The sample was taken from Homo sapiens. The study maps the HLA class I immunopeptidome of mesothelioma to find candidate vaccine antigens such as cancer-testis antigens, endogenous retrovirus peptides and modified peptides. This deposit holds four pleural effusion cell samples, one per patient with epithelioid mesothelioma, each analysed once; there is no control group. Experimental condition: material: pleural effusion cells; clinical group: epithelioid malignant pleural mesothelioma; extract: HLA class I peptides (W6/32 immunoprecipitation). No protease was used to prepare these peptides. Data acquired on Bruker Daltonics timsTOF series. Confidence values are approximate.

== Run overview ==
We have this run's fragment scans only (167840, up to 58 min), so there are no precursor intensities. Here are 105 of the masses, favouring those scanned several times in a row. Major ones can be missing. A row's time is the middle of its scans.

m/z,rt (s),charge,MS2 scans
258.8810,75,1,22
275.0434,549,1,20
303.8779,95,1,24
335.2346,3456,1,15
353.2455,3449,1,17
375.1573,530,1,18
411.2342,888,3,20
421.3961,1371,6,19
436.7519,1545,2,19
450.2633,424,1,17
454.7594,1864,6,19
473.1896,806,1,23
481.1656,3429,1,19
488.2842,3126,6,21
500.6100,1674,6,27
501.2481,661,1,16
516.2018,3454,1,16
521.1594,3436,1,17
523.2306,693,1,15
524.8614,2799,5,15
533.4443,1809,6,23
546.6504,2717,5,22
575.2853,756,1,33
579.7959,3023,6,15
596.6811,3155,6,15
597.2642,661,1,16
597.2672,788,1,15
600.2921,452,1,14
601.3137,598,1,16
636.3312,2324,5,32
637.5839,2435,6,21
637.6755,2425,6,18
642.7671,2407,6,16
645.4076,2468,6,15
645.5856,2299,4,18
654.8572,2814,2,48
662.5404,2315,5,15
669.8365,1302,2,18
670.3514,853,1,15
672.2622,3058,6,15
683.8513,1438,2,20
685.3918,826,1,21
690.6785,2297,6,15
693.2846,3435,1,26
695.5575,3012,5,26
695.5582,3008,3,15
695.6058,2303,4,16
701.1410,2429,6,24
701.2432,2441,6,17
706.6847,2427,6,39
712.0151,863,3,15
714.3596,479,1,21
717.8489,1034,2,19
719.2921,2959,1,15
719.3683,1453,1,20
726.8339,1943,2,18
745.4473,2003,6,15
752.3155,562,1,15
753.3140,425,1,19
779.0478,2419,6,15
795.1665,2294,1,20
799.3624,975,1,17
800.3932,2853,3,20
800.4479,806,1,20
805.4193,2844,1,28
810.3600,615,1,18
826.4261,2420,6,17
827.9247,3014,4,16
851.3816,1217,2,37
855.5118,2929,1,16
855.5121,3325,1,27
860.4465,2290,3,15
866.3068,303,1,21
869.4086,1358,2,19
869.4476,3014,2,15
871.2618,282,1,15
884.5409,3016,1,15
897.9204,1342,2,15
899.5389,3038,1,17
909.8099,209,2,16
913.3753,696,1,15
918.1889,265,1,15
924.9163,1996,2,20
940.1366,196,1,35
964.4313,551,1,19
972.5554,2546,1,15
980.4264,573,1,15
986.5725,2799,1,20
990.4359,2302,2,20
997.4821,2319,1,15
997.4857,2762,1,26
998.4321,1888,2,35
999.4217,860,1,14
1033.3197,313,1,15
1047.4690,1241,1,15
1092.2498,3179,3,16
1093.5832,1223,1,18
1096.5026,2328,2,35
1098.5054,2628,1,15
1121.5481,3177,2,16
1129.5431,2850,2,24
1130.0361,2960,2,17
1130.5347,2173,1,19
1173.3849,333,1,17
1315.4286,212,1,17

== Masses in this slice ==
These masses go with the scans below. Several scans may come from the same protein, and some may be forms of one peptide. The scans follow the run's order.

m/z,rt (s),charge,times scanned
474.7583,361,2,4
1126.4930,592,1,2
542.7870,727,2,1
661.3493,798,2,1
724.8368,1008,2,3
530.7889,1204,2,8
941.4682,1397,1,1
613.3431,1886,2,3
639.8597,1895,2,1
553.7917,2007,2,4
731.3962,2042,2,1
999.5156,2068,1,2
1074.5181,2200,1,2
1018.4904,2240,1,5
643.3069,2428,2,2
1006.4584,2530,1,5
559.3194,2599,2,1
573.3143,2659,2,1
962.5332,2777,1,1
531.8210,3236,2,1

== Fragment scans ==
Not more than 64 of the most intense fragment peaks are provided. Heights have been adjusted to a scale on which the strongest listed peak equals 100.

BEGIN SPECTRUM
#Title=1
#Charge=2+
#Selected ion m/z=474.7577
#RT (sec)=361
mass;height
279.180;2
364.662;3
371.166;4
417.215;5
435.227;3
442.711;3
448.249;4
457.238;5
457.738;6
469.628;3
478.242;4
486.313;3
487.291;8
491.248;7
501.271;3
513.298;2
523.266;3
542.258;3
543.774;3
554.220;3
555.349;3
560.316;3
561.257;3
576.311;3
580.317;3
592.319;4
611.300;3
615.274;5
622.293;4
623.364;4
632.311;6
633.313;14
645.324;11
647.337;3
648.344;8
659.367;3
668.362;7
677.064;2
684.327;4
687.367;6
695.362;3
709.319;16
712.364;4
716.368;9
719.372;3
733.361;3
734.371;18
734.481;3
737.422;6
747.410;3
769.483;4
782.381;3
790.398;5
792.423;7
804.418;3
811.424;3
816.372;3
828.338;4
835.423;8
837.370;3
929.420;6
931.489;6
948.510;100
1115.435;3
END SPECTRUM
Top hit: LTTGQVSSR, highly likely, 95%
Marked peaks: 948.510 (p), 734.371 (y7), 633.313 (y6), 716.368 (y7-H2O), 835.423 (y8), 687.367 (b7), 448.249 (y4), 501.271 (b5), 659.367 (a7), 576.311 (y5)

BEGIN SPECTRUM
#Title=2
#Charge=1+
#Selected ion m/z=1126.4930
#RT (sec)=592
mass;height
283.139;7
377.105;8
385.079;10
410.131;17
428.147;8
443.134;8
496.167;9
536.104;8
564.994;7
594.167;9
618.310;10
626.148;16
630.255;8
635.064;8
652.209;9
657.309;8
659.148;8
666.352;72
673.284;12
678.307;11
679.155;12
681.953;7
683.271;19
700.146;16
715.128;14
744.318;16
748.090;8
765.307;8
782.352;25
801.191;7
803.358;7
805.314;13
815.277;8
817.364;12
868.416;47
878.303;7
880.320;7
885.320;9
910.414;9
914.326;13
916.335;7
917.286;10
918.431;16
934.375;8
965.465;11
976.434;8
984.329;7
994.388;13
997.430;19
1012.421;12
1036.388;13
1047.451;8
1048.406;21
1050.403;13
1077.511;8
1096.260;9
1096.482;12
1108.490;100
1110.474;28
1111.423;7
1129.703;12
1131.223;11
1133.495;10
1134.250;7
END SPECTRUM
Top hit: EESDLSRQY, almost certain, 99%
Marked peaks: 1108.490 (p-H2O), 666.352 (y5), 868.416 (y7), 997.430 (y8), 817.364 (b7), 443.134 (b4-H2O)

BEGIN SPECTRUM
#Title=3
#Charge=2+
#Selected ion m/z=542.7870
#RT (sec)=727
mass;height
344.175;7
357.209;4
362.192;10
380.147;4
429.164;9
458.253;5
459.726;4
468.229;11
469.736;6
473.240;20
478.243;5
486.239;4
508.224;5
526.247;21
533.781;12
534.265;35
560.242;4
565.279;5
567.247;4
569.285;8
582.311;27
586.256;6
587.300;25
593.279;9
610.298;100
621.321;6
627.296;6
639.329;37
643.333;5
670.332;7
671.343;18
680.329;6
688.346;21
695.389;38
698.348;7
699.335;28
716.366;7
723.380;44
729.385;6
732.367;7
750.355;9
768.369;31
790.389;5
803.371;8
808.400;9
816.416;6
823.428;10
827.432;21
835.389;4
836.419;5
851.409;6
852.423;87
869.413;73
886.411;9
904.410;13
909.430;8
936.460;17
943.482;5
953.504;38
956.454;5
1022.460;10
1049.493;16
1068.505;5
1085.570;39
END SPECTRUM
Top hit: TRTNHIETL, almost certain, 99%
Marked peaks: 610.298 (b5), 852.423 (b7), 723.380 (b6), 695.389 (a6), 534.265 (p-NH3 2+), 582.311 (a5), 827.432 (y7), 473.240 (b4), 936.460 (b8-NH3), 533.781 (p-H2O 2+), 468.229 (b8-H2O 2+), 362.192 (y3), 593.279 (b5-NH3), 344.175 (y3-H2O), 835.389 (b7-NH3)
Probable second peptide in the scan: SETELKDTY, charge 2, m/z 543.25; its peaks: 526.247 (y4), 560.242 (b5), 639.329 (y5), 688.346 (b6), 768.369 (y6), 803.371 (b7), 869.413 (y7), 904.410 (b8)

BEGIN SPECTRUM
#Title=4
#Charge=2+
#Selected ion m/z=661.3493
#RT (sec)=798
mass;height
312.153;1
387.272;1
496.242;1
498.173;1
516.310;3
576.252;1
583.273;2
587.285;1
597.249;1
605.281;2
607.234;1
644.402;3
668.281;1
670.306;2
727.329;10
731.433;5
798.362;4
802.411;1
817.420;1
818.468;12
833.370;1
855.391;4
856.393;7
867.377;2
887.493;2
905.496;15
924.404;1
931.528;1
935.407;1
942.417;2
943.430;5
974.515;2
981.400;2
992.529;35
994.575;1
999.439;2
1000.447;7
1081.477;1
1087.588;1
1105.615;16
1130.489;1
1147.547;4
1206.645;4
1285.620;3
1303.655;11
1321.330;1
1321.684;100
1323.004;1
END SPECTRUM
Top hit: DTISSSSKEVLR, almost certain, 99%
Marked peaks: 1321.684 (p), 992.529 (y9), 1105.615 (y10), 905.496 (y8), 818.468 (y7), 731.433 (y6), 1206.645 (y11), 1147.547 (b11), 644.402 (y5), 516.310 (y4), 974.515 (y9-H2O), 887.493 (y8-H2O), 387.272 (y3), 312.153 (b3-H2O), 935.407 (b9), 1087.588 (y10-H2O)

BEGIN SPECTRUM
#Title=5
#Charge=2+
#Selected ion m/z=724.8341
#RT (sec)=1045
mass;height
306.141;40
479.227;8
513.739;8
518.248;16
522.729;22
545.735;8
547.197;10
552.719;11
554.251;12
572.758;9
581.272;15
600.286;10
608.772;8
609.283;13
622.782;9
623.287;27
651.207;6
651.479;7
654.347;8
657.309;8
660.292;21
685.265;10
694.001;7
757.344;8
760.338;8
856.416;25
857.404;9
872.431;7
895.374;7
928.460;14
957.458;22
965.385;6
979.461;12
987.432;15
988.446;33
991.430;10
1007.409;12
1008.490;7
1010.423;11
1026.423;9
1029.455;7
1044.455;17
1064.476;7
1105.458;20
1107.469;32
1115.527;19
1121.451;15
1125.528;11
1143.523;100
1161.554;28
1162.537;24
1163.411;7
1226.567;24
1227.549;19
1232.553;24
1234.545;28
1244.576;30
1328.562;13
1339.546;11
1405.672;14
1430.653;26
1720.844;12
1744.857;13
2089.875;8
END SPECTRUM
Top hit: SEAPSKGSQDGVTW, almost certain, 99%
Marked peaks: 1143.523 (b12), 306.141 (y2), 1244.576 (b13), 1161.554 (y11), 1232.553 (y12), 1226.567 (b13-H2O), 522.729 (b11 2+), 1227.549 (b13-NH3), 1115.527 (a12), 1044.455 (b11), 987.432 (b10), 581.272 (y11 2+), 1125.528 (b12-H2O), 600.286 (b6), 1026.423 (b11-H2O), 622.782 (b13 2+), 572.758 (y11-NH3 2+), 657.309 (b7), 513.739 (b11-H2O 2+), 872.431 (b9), 1064.476 (y10)

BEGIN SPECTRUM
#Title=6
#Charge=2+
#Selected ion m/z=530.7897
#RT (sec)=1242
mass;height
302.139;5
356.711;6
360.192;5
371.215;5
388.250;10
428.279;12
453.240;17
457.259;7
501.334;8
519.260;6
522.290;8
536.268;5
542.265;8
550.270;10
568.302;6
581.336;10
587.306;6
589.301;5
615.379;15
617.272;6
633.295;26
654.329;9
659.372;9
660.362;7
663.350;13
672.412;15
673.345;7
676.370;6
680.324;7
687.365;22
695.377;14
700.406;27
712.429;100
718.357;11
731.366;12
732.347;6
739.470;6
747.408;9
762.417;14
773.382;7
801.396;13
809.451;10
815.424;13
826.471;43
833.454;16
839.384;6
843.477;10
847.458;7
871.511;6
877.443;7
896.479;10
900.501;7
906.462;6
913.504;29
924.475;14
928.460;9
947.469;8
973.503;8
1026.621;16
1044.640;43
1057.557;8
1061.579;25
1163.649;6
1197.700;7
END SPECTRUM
Top hit: FSNPNIQKI, almost certain, 99%
Marked peaks: 712.429 (y6), 826.471 (y7), 913.504 (y8), 453.240 (int PNIQ), 615.379 (y5), 801.396 (b7), 809.451 (y7-NH3), 388.250 (y3), 581.336 (int PNIQK), 896.479 (y8-NH3), 501.334 (y4), 522.290 (p-NH3 2+), 773.382 (a7), 673.345 (b6), 457.259 (y8 2+), 356.711 (y6 2+), 371.215 (y3-NH3)

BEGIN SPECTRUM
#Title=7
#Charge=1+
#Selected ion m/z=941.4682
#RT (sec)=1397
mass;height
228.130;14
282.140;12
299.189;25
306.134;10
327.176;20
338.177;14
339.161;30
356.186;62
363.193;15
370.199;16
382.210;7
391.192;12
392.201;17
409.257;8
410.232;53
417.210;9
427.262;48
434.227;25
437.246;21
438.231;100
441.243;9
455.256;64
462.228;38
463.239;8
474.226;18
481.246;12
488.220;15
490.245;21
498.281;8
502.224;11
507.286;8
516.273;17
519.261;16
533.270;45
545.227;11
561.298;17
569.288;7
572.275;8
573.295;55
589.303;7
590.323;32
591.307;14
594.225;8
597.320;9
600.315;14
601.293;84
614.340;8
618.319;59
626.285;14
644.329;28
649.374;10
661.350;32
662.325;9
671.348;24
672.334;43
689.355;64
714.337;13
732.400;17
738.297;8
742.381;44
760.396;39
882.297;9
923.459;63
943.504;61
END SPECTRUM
Top hit: QVAGVYAAY, almost certain, 99%
Marked peaks: 438.231 (b5-NH3), 601.293 (b6-NH3), 689.355 (b7), 455.256 (b5), 923.459 (p-H2O), 356.186 (b4), 618.319 (b6), 427.262 (a5), 742.381 (b8-H2O), 672.334 (b7-NH3), 760.396 (b8), 590.323 (a6), 661.350 (a7), 339.161 (b4-NH3), 671.348 (b7-H2O), 437.246 (b5-H2O), 732.400 (a8), 338.177 (b4-H2O), 600.315 (b6-H2O), 228.130 (b2), 714.337 (y7), 391.192 (int AGVY)

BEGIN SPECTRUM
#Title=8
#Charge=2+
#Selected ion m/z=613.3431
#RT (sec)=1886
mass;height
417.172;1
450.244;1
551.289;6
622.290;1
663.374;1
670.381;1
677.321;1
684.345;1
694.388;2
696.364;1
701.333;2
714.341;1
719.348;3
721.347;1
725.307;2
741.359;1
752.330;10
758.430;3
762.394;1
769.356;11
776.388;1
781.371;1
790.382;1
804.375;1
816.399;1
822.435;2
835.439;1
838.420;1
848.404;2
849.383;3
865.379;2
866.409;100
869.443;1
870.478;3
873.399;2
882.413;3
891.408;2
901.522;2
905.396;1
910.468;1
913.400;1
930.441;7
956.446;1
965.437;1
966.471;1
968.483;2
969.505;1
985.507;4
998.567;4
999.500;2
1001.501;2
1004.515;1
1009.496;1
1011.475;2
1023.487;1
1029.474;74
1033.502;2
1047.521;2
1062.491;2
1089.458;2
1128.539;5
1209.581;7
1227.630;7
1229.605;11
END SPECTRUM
Top hit: no peptide assigned

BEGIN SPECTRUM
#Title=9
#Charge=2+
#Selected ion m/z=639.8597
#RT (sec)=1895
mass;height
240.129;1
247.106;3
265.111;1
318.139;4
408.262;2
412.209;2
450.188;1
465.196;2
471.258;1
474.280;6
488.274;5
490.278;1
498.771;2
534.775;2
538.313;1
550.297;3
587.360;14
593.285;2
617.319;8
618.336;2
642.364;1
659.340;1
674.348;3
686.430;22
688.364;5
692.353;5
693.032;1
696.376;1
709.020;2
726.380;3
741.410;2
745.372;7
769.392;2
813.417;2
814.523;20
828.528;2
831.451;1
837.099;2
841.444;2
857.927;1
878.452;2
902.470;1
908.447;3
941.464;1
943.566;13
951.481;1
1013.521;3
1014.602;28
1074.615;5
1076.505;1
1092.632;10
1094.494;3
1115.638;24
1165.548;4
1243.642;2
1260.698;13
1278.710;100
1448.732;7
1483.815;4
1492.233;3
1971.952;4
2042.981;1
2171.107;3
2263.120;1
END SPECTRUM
Top hit: YTAEKVIIRW, almost certain, 99%
Marked peaks: 1278.710 (p), 1014.602 (y8), 1115.638 (y9), 686.430 (y5), 814.523 (y6), 587.360 (y4), 943.566 (y7), 474.280 (y3), 692.353 (b6), 1074.615 (b9), 318.139 (b3-H2O), 674.348 (b6-H2O), 247.106 (b2-H2O), 465.196 (b4), 593.285 (b5), 265.111 (b2)

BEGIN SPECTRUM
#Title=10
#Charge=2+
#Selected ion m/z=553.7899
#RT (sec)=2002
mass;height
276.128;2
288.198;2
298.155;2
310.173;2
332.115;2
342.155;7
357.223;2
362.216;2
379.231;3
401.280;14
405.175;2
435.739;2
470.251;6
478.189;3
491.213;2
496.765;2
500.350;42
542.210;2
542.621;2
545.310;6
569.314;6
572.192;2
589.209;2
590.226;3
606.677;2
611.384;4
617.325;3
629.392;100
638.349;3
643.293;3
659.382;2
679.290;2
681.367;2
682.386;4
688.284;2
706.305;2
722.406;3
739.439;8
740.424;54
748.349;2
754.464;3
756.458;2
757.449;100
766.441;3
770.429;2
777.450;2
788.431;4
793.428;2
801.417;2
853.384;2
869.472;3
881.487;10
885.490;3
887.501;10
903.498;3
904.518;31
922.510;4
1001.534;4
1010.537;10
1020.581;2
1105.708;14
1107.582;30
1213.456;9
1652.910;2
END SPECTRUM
Top hit: DSFQEVILR, almost certain, 99%
Marked peaks: 629.392 (y5), 757.449 (y6), 740.424 (y6-NH3), 500.350 (y4), 904.518 (y7), 401.280 (y3), 887.501 (y7-NH3), 739.439 (y6-H2O), 470.251 (int QEVI), 611.384 (y5-H2O), 379.231 (y6 2+), 478.189 (b4), 288.198 (y2), 276.128 (int FQ), 688.284 (b6-H2O), 405.175 (int FQE), 706.305 (b6)

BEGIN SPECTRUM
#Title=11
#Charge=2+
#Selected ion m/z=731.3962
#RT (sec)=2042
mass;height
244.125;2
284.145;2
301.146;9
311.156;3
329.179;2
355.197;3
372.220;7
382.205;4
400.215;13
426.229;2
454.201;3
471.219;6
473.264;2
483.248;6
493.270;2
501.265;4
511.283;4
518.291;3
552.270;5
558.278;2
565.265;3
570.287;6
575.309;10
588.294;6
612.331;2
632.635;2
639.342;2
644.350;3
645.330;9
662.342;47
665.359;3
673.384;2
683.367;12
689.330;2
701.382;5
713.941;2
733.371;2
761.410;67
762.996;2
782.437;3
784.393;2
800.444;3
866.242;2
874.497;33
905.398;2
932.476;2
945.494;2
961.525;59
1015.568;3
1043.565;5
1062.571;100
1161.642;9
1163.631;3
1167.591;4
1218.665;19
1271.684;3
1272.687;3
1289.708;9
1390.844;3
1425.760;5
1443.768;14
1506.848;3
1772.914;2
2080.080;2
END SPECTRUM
Top hit: TAAGVTSIVSGTLER, almost certain, 99%
Marked peaks: 1062.571 (y10), 761.410 (y7), 961.525 (y9), 662.342 (y6), 874.497 (y8), 1218.665 (y12), 400.215 (b5), 683.367 (b8-H2O), 575.309 (y5), 1161.642 (y11), 1289.708 (y13), 301.146 (b4), 372.220 (a5), 570.287 (b7-H2O), 588.294 (b7), 483.248 (b6-H2O), 701.382 (b8), 382.205 (b5-H2O), 501.265 (b6), 1272.687 (y13-NH3), 800.444 (b9), 1271.684 (y13-H2O), 782.437 (b9-H2O), 518.291 (y4), 673.384 (a8), 329.179 (int AGVT), 473.264 (a6), 558.278 (y5-NH3), 244.125 (b3)

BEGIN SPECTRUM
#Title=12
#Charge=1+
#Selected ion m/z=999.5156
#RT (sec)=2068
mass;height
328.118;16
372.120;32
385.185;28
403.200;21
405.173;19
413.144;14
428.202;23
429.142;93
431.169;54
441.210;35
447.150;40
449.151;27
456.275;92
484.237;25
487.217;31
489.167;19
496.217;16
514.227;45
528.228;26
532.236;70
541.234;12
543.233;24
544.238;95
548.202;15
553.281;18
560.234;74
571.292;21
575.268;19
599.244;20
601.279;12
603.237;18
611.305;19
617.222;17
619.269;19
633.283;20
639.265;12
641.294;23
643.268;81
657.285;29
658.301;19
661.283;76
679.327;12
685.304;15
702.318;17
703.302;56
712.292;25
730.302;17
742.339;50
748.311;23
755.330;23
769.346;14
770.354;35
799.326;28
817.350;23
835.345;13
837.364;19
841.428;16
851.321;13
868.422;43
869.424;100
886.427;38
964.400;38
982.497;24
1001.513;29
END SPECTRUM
Top hit: IPMSDPQVL, almost certain, 99%
Marked peaks: 544.238 (b5), 456.275 (y4), 868.422 (b8), 886.427 (y8), 982.497 (p-NH3), 641.294 (b6), 571.292 (y5), 553.281 (y5-H2O), 769.346 (b7)

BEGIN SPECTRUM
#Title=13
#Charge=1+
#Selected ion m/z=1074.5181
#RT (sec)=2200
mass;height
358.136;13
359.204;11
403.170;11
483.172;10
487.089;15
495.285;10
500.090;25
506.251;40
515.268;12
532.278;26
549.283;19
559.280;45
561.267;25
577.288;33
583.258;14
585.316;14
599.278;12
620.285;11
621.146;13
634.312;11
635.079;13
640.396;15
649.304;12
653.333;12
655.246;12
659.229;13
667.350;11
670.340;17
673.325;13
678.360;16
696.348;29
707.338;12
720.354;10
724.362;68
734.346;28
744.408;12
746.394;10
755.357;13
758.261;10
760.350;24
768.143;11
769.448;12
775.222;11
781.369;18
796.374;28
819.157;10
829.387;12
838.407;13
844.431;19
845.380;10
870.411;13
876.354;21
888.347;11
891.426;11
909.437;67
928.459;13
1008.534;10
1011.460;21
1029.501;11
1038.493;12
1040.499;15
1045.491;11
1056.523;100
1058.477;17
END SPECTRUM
Top hit: ETFKAFGGAF, almost certain, 99%
Marked peaks: 1056.523 (p-H2O), 724.362 (b6), 909.437 (b9), 559.280 (b5-H2O), 506.251 (b4), 577.288 (b5), 844.431 (y8), 781.369 (b7), 838.407 (b8), 928.459 (y9-NH3), 707.338 (b6-NH3), 891.426 (b9-H2O)

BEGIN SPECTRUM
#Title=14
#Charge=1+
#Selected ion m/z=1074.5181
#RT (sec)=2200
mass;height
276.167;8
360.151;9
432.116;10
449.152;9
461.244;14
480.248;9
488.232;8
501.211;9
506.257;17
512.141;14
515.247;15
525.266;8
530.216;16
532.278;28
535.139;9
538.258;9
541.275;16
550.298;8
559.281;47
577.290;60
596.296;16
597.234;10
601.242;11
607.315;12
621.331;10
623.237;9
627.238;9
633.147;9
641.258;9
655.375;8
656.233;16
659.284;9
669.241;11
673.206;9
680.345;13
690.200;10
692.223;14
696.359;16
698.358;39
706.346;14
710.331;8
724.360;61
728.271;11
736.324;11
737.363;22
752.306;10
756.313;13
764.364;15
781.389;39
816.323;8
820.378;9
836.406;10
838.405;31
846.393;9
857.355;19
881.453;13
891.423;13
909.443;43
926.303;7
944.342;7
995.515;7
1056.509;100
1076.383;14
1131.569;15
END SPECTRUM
Same precursor as scan 13 and at about the same time. Shared peaks include that scan's b4, b5, b6, b8 and b9.
Top hit: ETFKAFGGAF, almost certain, 99%
Marked peaks: 1056.509 (p-H2O), 724.360 (b6), 577.290 (b5), 559.281 (b5-H2O), 909.443 (b9), 781.389 (b7), 838.405 (b8), 506.257 (b4), 696.359 (a6), 764.364 (b7-NH3), 706.346 (b6-H2O), 881.453 (a9), 680.345 (y7-NH3), 891.423 (b9-H2O), 276.167 (int FK)

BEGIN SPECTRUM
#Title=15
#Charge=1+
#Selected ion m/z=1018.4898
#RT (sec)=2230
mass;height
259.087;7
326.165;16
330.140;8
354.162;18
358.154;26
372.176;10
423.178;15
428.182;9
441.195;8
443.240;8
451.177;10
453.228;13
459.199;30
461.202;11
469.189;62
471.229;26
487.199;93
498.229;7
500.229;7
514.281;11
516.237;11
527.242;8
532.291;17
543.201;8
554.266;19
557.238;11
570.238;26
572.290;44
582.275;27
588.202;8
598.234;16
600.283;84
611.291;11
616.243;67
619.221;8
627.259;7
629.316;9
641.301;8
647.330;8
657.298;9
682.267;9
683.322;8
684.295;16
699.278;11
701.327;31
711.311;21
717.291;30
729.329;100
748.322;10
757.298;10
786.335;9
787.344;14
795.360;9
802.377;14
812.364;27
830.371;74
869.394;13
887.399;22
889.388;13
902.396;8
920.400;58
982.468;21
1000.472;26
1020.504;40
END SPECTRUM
Top hit: EEIDLETGI, almost certain, 99%
Marked peaks: 729.329 (b6), 487.199 (b4), 600.283 (b5), 830.371 (b7), 469.189 (b4-H2O), 572.290 (a5), 701.327 (a6), 459.199 (a4), 582.275 (b5-H2O), 812.364 (b7-H2O), 358.154 (int EID), 1000.472 (p-H2O), 887.399 (b8), 711.311 (b6-H2O), 532.291 (y5), 802.377 (a7), 869.394 (b8-H2O), 514.281 (y5-H2O), 372.176 (b3), 629.316 (y6-H2O), 647.330 (y6), 259.087 (b2)

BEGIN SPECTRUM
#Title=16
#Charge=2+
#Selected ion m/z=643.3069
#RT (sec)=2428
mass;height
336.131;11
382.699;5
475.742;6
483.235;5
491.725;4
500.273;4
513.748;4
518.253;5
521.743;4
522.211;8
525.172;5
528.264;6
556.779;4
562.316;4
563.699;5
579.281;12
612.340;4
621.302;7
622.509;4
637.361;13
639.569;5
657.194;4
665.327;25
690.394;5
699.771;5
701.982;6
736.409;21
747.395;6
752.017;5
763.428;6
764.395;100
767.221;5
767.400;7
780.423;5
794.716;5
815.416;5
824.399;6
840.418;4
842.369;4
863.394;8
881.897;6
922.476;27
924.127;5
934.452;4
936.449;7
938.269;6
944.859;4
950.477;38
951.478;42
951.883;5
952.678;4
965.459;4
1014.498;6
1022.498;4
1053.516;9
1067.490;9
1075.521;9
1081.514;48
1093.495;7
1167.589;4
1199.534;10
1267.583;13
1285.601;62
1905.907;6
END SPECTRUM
Top hit: ELREHVWMW, almost certain, 99%
Marked peaks: 764.395 (b6), 1285.601 (p), 1081.514 (b8), 951.478 (b7 iso1), 950.477 (b7), 922.476 (a7), 665.327 (b5), 736.409 (a6), 336.131 (y2), 1053.516 (a8), 522.211 (y3), 475.742 (b7 2+), 528.264 (b4), 382.699 (b6 2+), 500.273 (a4)

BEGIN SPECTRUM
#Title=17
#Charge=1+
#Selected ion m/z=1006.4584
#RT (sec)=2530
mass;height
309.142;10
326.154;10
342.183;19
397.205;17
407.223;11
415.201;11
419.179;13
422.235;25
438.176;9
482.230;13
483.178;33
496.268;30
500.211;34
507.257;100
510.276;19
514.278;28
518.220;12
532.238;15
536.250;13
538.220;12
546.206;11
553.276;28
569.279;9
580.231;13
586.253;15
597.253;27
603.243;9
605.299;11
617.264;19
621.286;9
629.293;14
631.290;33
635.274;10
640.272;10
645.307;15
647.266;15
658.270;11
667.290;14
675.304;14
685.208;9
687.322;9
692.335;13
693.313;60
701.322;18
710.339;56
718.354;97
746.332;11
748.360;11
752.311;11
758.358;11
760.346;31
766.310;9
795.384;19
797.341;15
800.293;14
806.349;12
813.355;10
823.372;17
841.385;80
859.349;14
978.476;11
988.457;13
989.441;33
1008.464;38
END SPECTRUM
Top hit: SSNPNPLMF, almost certain, 99%
Marked peaks: 507.257 (y4), 718.354 (y6), 841.385 (b8), 693.313 (b7-NH3), 710.339 (b7), 500.211 (b5), 989.441 (p-NH3), 483.178 (b5-NH3), 553.276 (int PNPLM), 597.253 (b6), 422.235 (int PNPL), 342.183 (int PLM), 701.322 (y6-NH3), 823.372 (b8-H2O), 580.231 (b6-NH3), 692.335 (b7-H2O), 988.457 (p-H2O), 621.286 (y5)

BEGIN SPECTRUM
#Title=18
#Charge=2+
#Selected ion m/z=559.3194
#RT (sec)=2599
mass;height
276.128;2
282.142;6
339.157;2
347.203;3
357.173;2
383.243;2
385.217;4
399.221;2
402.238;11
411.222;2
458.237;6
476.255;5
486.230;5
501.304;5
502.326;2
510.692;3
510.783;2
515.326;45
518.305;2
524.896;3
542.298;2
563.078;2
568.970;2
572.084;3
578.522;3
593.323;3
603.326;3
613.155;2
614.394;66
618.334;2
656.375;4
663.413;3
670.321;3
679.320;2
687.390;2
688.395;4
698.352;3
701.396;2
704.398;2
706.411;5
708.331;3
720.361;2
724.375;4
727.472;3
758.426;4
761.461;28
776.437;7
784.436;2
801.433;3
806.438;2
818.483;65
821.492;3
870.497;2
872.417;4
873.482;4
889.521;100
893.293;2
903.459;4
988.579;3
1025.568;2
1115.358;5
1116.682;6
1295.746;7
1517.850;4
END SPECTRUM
Top hit: EVAGFVLNRL, almost certain, 99%
Marked peaks: 889.521 (y8), 614.394 (y5), 818.483 (y7), 515.326 (y4), 761.461 (y6), 402.238 (y3), 282.142 (b3-H2O), 486.230 (b5-H2O), 385.217 (y3-NH3), 988.579 (y9), 357.173 (b4), 276.128 (int AGF), 339.157 (b4-H2O)

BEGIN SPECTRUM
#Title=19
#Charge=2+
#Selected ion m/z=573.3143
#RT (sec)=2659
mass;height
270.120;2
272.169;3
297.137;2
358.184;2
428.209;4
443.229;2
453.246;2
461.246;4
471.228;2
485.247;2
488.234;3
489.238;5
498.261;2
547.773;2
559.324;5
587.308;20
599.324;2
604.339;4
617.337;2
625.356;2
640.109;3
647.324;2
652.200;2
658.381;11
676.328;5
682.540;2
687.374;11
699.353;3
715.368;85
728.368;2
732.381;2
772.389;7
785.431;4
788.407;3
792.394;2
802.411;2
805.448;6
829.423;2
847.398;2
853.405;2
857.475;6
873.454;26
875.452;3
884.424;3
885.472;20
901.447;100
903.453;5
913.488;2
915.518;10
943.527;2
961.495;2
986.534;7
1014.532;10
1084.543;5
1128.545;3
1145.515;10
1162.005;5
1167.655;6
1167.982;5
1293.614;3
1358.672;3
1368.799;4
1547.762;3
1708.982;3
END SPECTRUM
Top hit: TRETVQWLL, highly likely, 90%
Marked peaks: 901.447 (b7), 715.368 (b6), 873.454 (a7), 587.308 (b5), 658.381 (y5), 687.374 (a6), 1014.532 (b8), 986.534 (a8), 559.324 (y4), 884.424 (b7-NH3), 488.234 (b4), 471.228 (b4-NH3), 358.184 (b6 2+)

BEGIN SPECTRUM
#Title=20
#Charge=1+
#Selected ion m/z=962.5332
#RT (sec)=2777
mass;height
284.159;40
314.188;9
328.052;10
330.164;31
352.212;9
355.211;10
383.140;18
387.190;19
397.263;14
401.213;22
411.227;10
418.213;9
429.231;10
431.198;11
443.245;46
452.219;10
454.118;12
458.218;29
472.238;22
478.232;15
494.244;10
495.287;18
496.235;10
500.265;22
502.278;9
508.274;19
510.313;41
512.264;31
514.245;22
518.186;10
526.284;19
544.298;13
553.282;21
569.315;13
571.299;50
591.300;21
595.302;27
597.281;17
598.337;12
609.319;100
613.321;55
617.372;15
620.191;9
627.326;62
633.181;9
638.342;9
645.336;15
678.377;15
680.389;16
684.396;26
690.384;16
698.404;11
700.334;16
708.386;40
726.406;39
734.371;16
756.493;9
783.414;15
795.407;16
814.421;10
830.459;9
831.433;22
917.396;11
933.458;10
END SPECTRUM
Top hit: SELLTTVSL, almost certain, 99%
Marked peaks: 627.326 (b6-H2O), 443.245 (b4), 726.406 (b7-H2O), 330.164 (b3), 831.433 (b8), 526.284 (b5-H2O), 645.336 (b6), 544.298 (b5), 502.278 (y5-H2O)

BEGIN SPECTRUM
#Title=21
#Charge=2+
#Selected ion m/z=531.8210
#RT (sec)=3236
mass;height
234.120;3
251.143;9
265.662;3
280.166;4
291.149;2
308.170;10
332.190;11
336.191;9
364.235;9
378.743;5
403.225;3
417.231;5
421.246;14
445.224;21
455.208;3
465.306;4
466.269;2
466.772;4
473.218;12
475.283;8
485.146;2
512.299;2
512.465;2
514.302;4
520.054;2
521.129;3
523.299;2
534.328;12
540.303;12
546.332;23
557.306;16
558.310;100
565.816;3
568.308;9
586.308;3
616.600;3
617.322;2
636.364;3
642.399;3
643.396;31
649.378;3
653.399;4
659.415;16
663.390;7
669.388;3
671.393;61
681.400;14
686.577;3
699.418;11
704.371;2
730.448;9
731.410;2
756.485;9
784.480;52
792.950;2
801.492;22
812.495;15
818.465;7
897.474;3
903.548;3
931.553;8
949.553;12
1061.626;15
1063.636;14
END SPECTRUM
Top hit: IHLGHILFL, almost certain, 99%
Marked peaks: 558.310 (b5), 671.393 (b6), 784.480 (b7), 643.396 (a6), 445.224 (int HLGH), 812.495 (y7), 421.246 (b4), 949.553 (y8), 540.303 (b5-H2O), 699.418 (y6), 308.170 (int HLG), 336.191 (b6 2+), 251.143 (b2), 756.485 (a7), 364.235 (b3), 931.553 (b8), 475.283 (y8 2+), 653.399 (b6-H2O), 903.548 (a8), 642.399 (y5), 523.299 (p-NH3 2+), 466.269 (b8 2+)

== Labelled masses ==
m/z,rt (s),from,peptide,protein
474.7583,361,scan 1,LTTGQVSSR,APOL6
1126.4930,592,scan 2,EESDLSRQY,GTF3C1
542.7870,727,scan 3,TRTNHIETL,GTF3C1
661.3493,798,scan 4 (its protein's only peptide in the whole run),DTISSSSKEVLR,DNAJB4 (rests on one peptide)
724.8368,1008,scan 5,SEAPSKGSQDGVTW,GTF3C1
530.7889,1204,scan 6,FSNPNIQKI,ZNF430
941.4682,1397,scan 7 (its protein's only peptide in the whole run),QVAGVYAAY,ABHD6 (rests on one peptide)
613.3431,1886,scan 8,not assigned,-
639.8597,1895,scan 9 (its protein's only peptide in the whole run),YTAEKVIIRW,TP53I11 (rests on one peptide)
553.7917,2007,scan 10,DSFQEVILR,ZNF430 (or a close relative)
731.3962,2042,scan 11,TAAGVTSIVSGTLER,APOL6
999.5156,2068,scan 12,IPMSDPQVL,FGD3
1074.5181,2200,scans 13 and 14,ETFKAFGGAF,FGD3
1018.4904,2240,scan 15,EEIDLETGI,GTF3C1
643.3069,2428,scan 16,ELREHVWMW,APOL6
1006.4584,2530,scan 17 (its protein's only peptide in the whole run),SSNPNPLMF,PLCE1 (rests on one peptide)
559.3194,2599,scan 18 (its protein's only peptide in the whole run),EVAGFVLNRL,CRYL1 (rests on one peptide)
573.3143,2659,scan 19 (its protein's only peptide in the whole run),TRETVQWLL,CD1D (rests on one peptide)
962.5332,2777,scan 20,SELLTTVSL,GTF3C1
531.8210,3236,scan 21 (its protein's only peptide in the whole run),IHLGHILFL,HCST (rests on one peptide)

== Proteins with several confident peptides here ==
- Scans 1, 11 and 16: 3 peptides of Apolipoprotein L6 (APOL6, Q9BWW8). These scans cover residues 118-132, 205-213 and 319-327 of its 343 residues.
- Scans 2, 3, 5, 15 and 20: 5 peptides of General transcription factor 3C polypeptide 1 (GTF3C1, Q12789). These scans cover residues 76-84, 268-276, 435-443, 450-458 and 854-867 of its 2109 residues.
- Scans 6 and 10: 2 peptides of Zinc finger protein 430 (ZNF430, Q9H8G1). These scans cover residues 125-133 and 189-197 of its 570 residues. 1 of the peptides could also come from a close relative.
- Scans 12, 13 and 14: 2 peptides of FYVE, RhoGEF and PH domain-containing protein 3 (FGD3, Q5JSP0). These scans cover residues 476-485 and 627-635 of its 725 residues.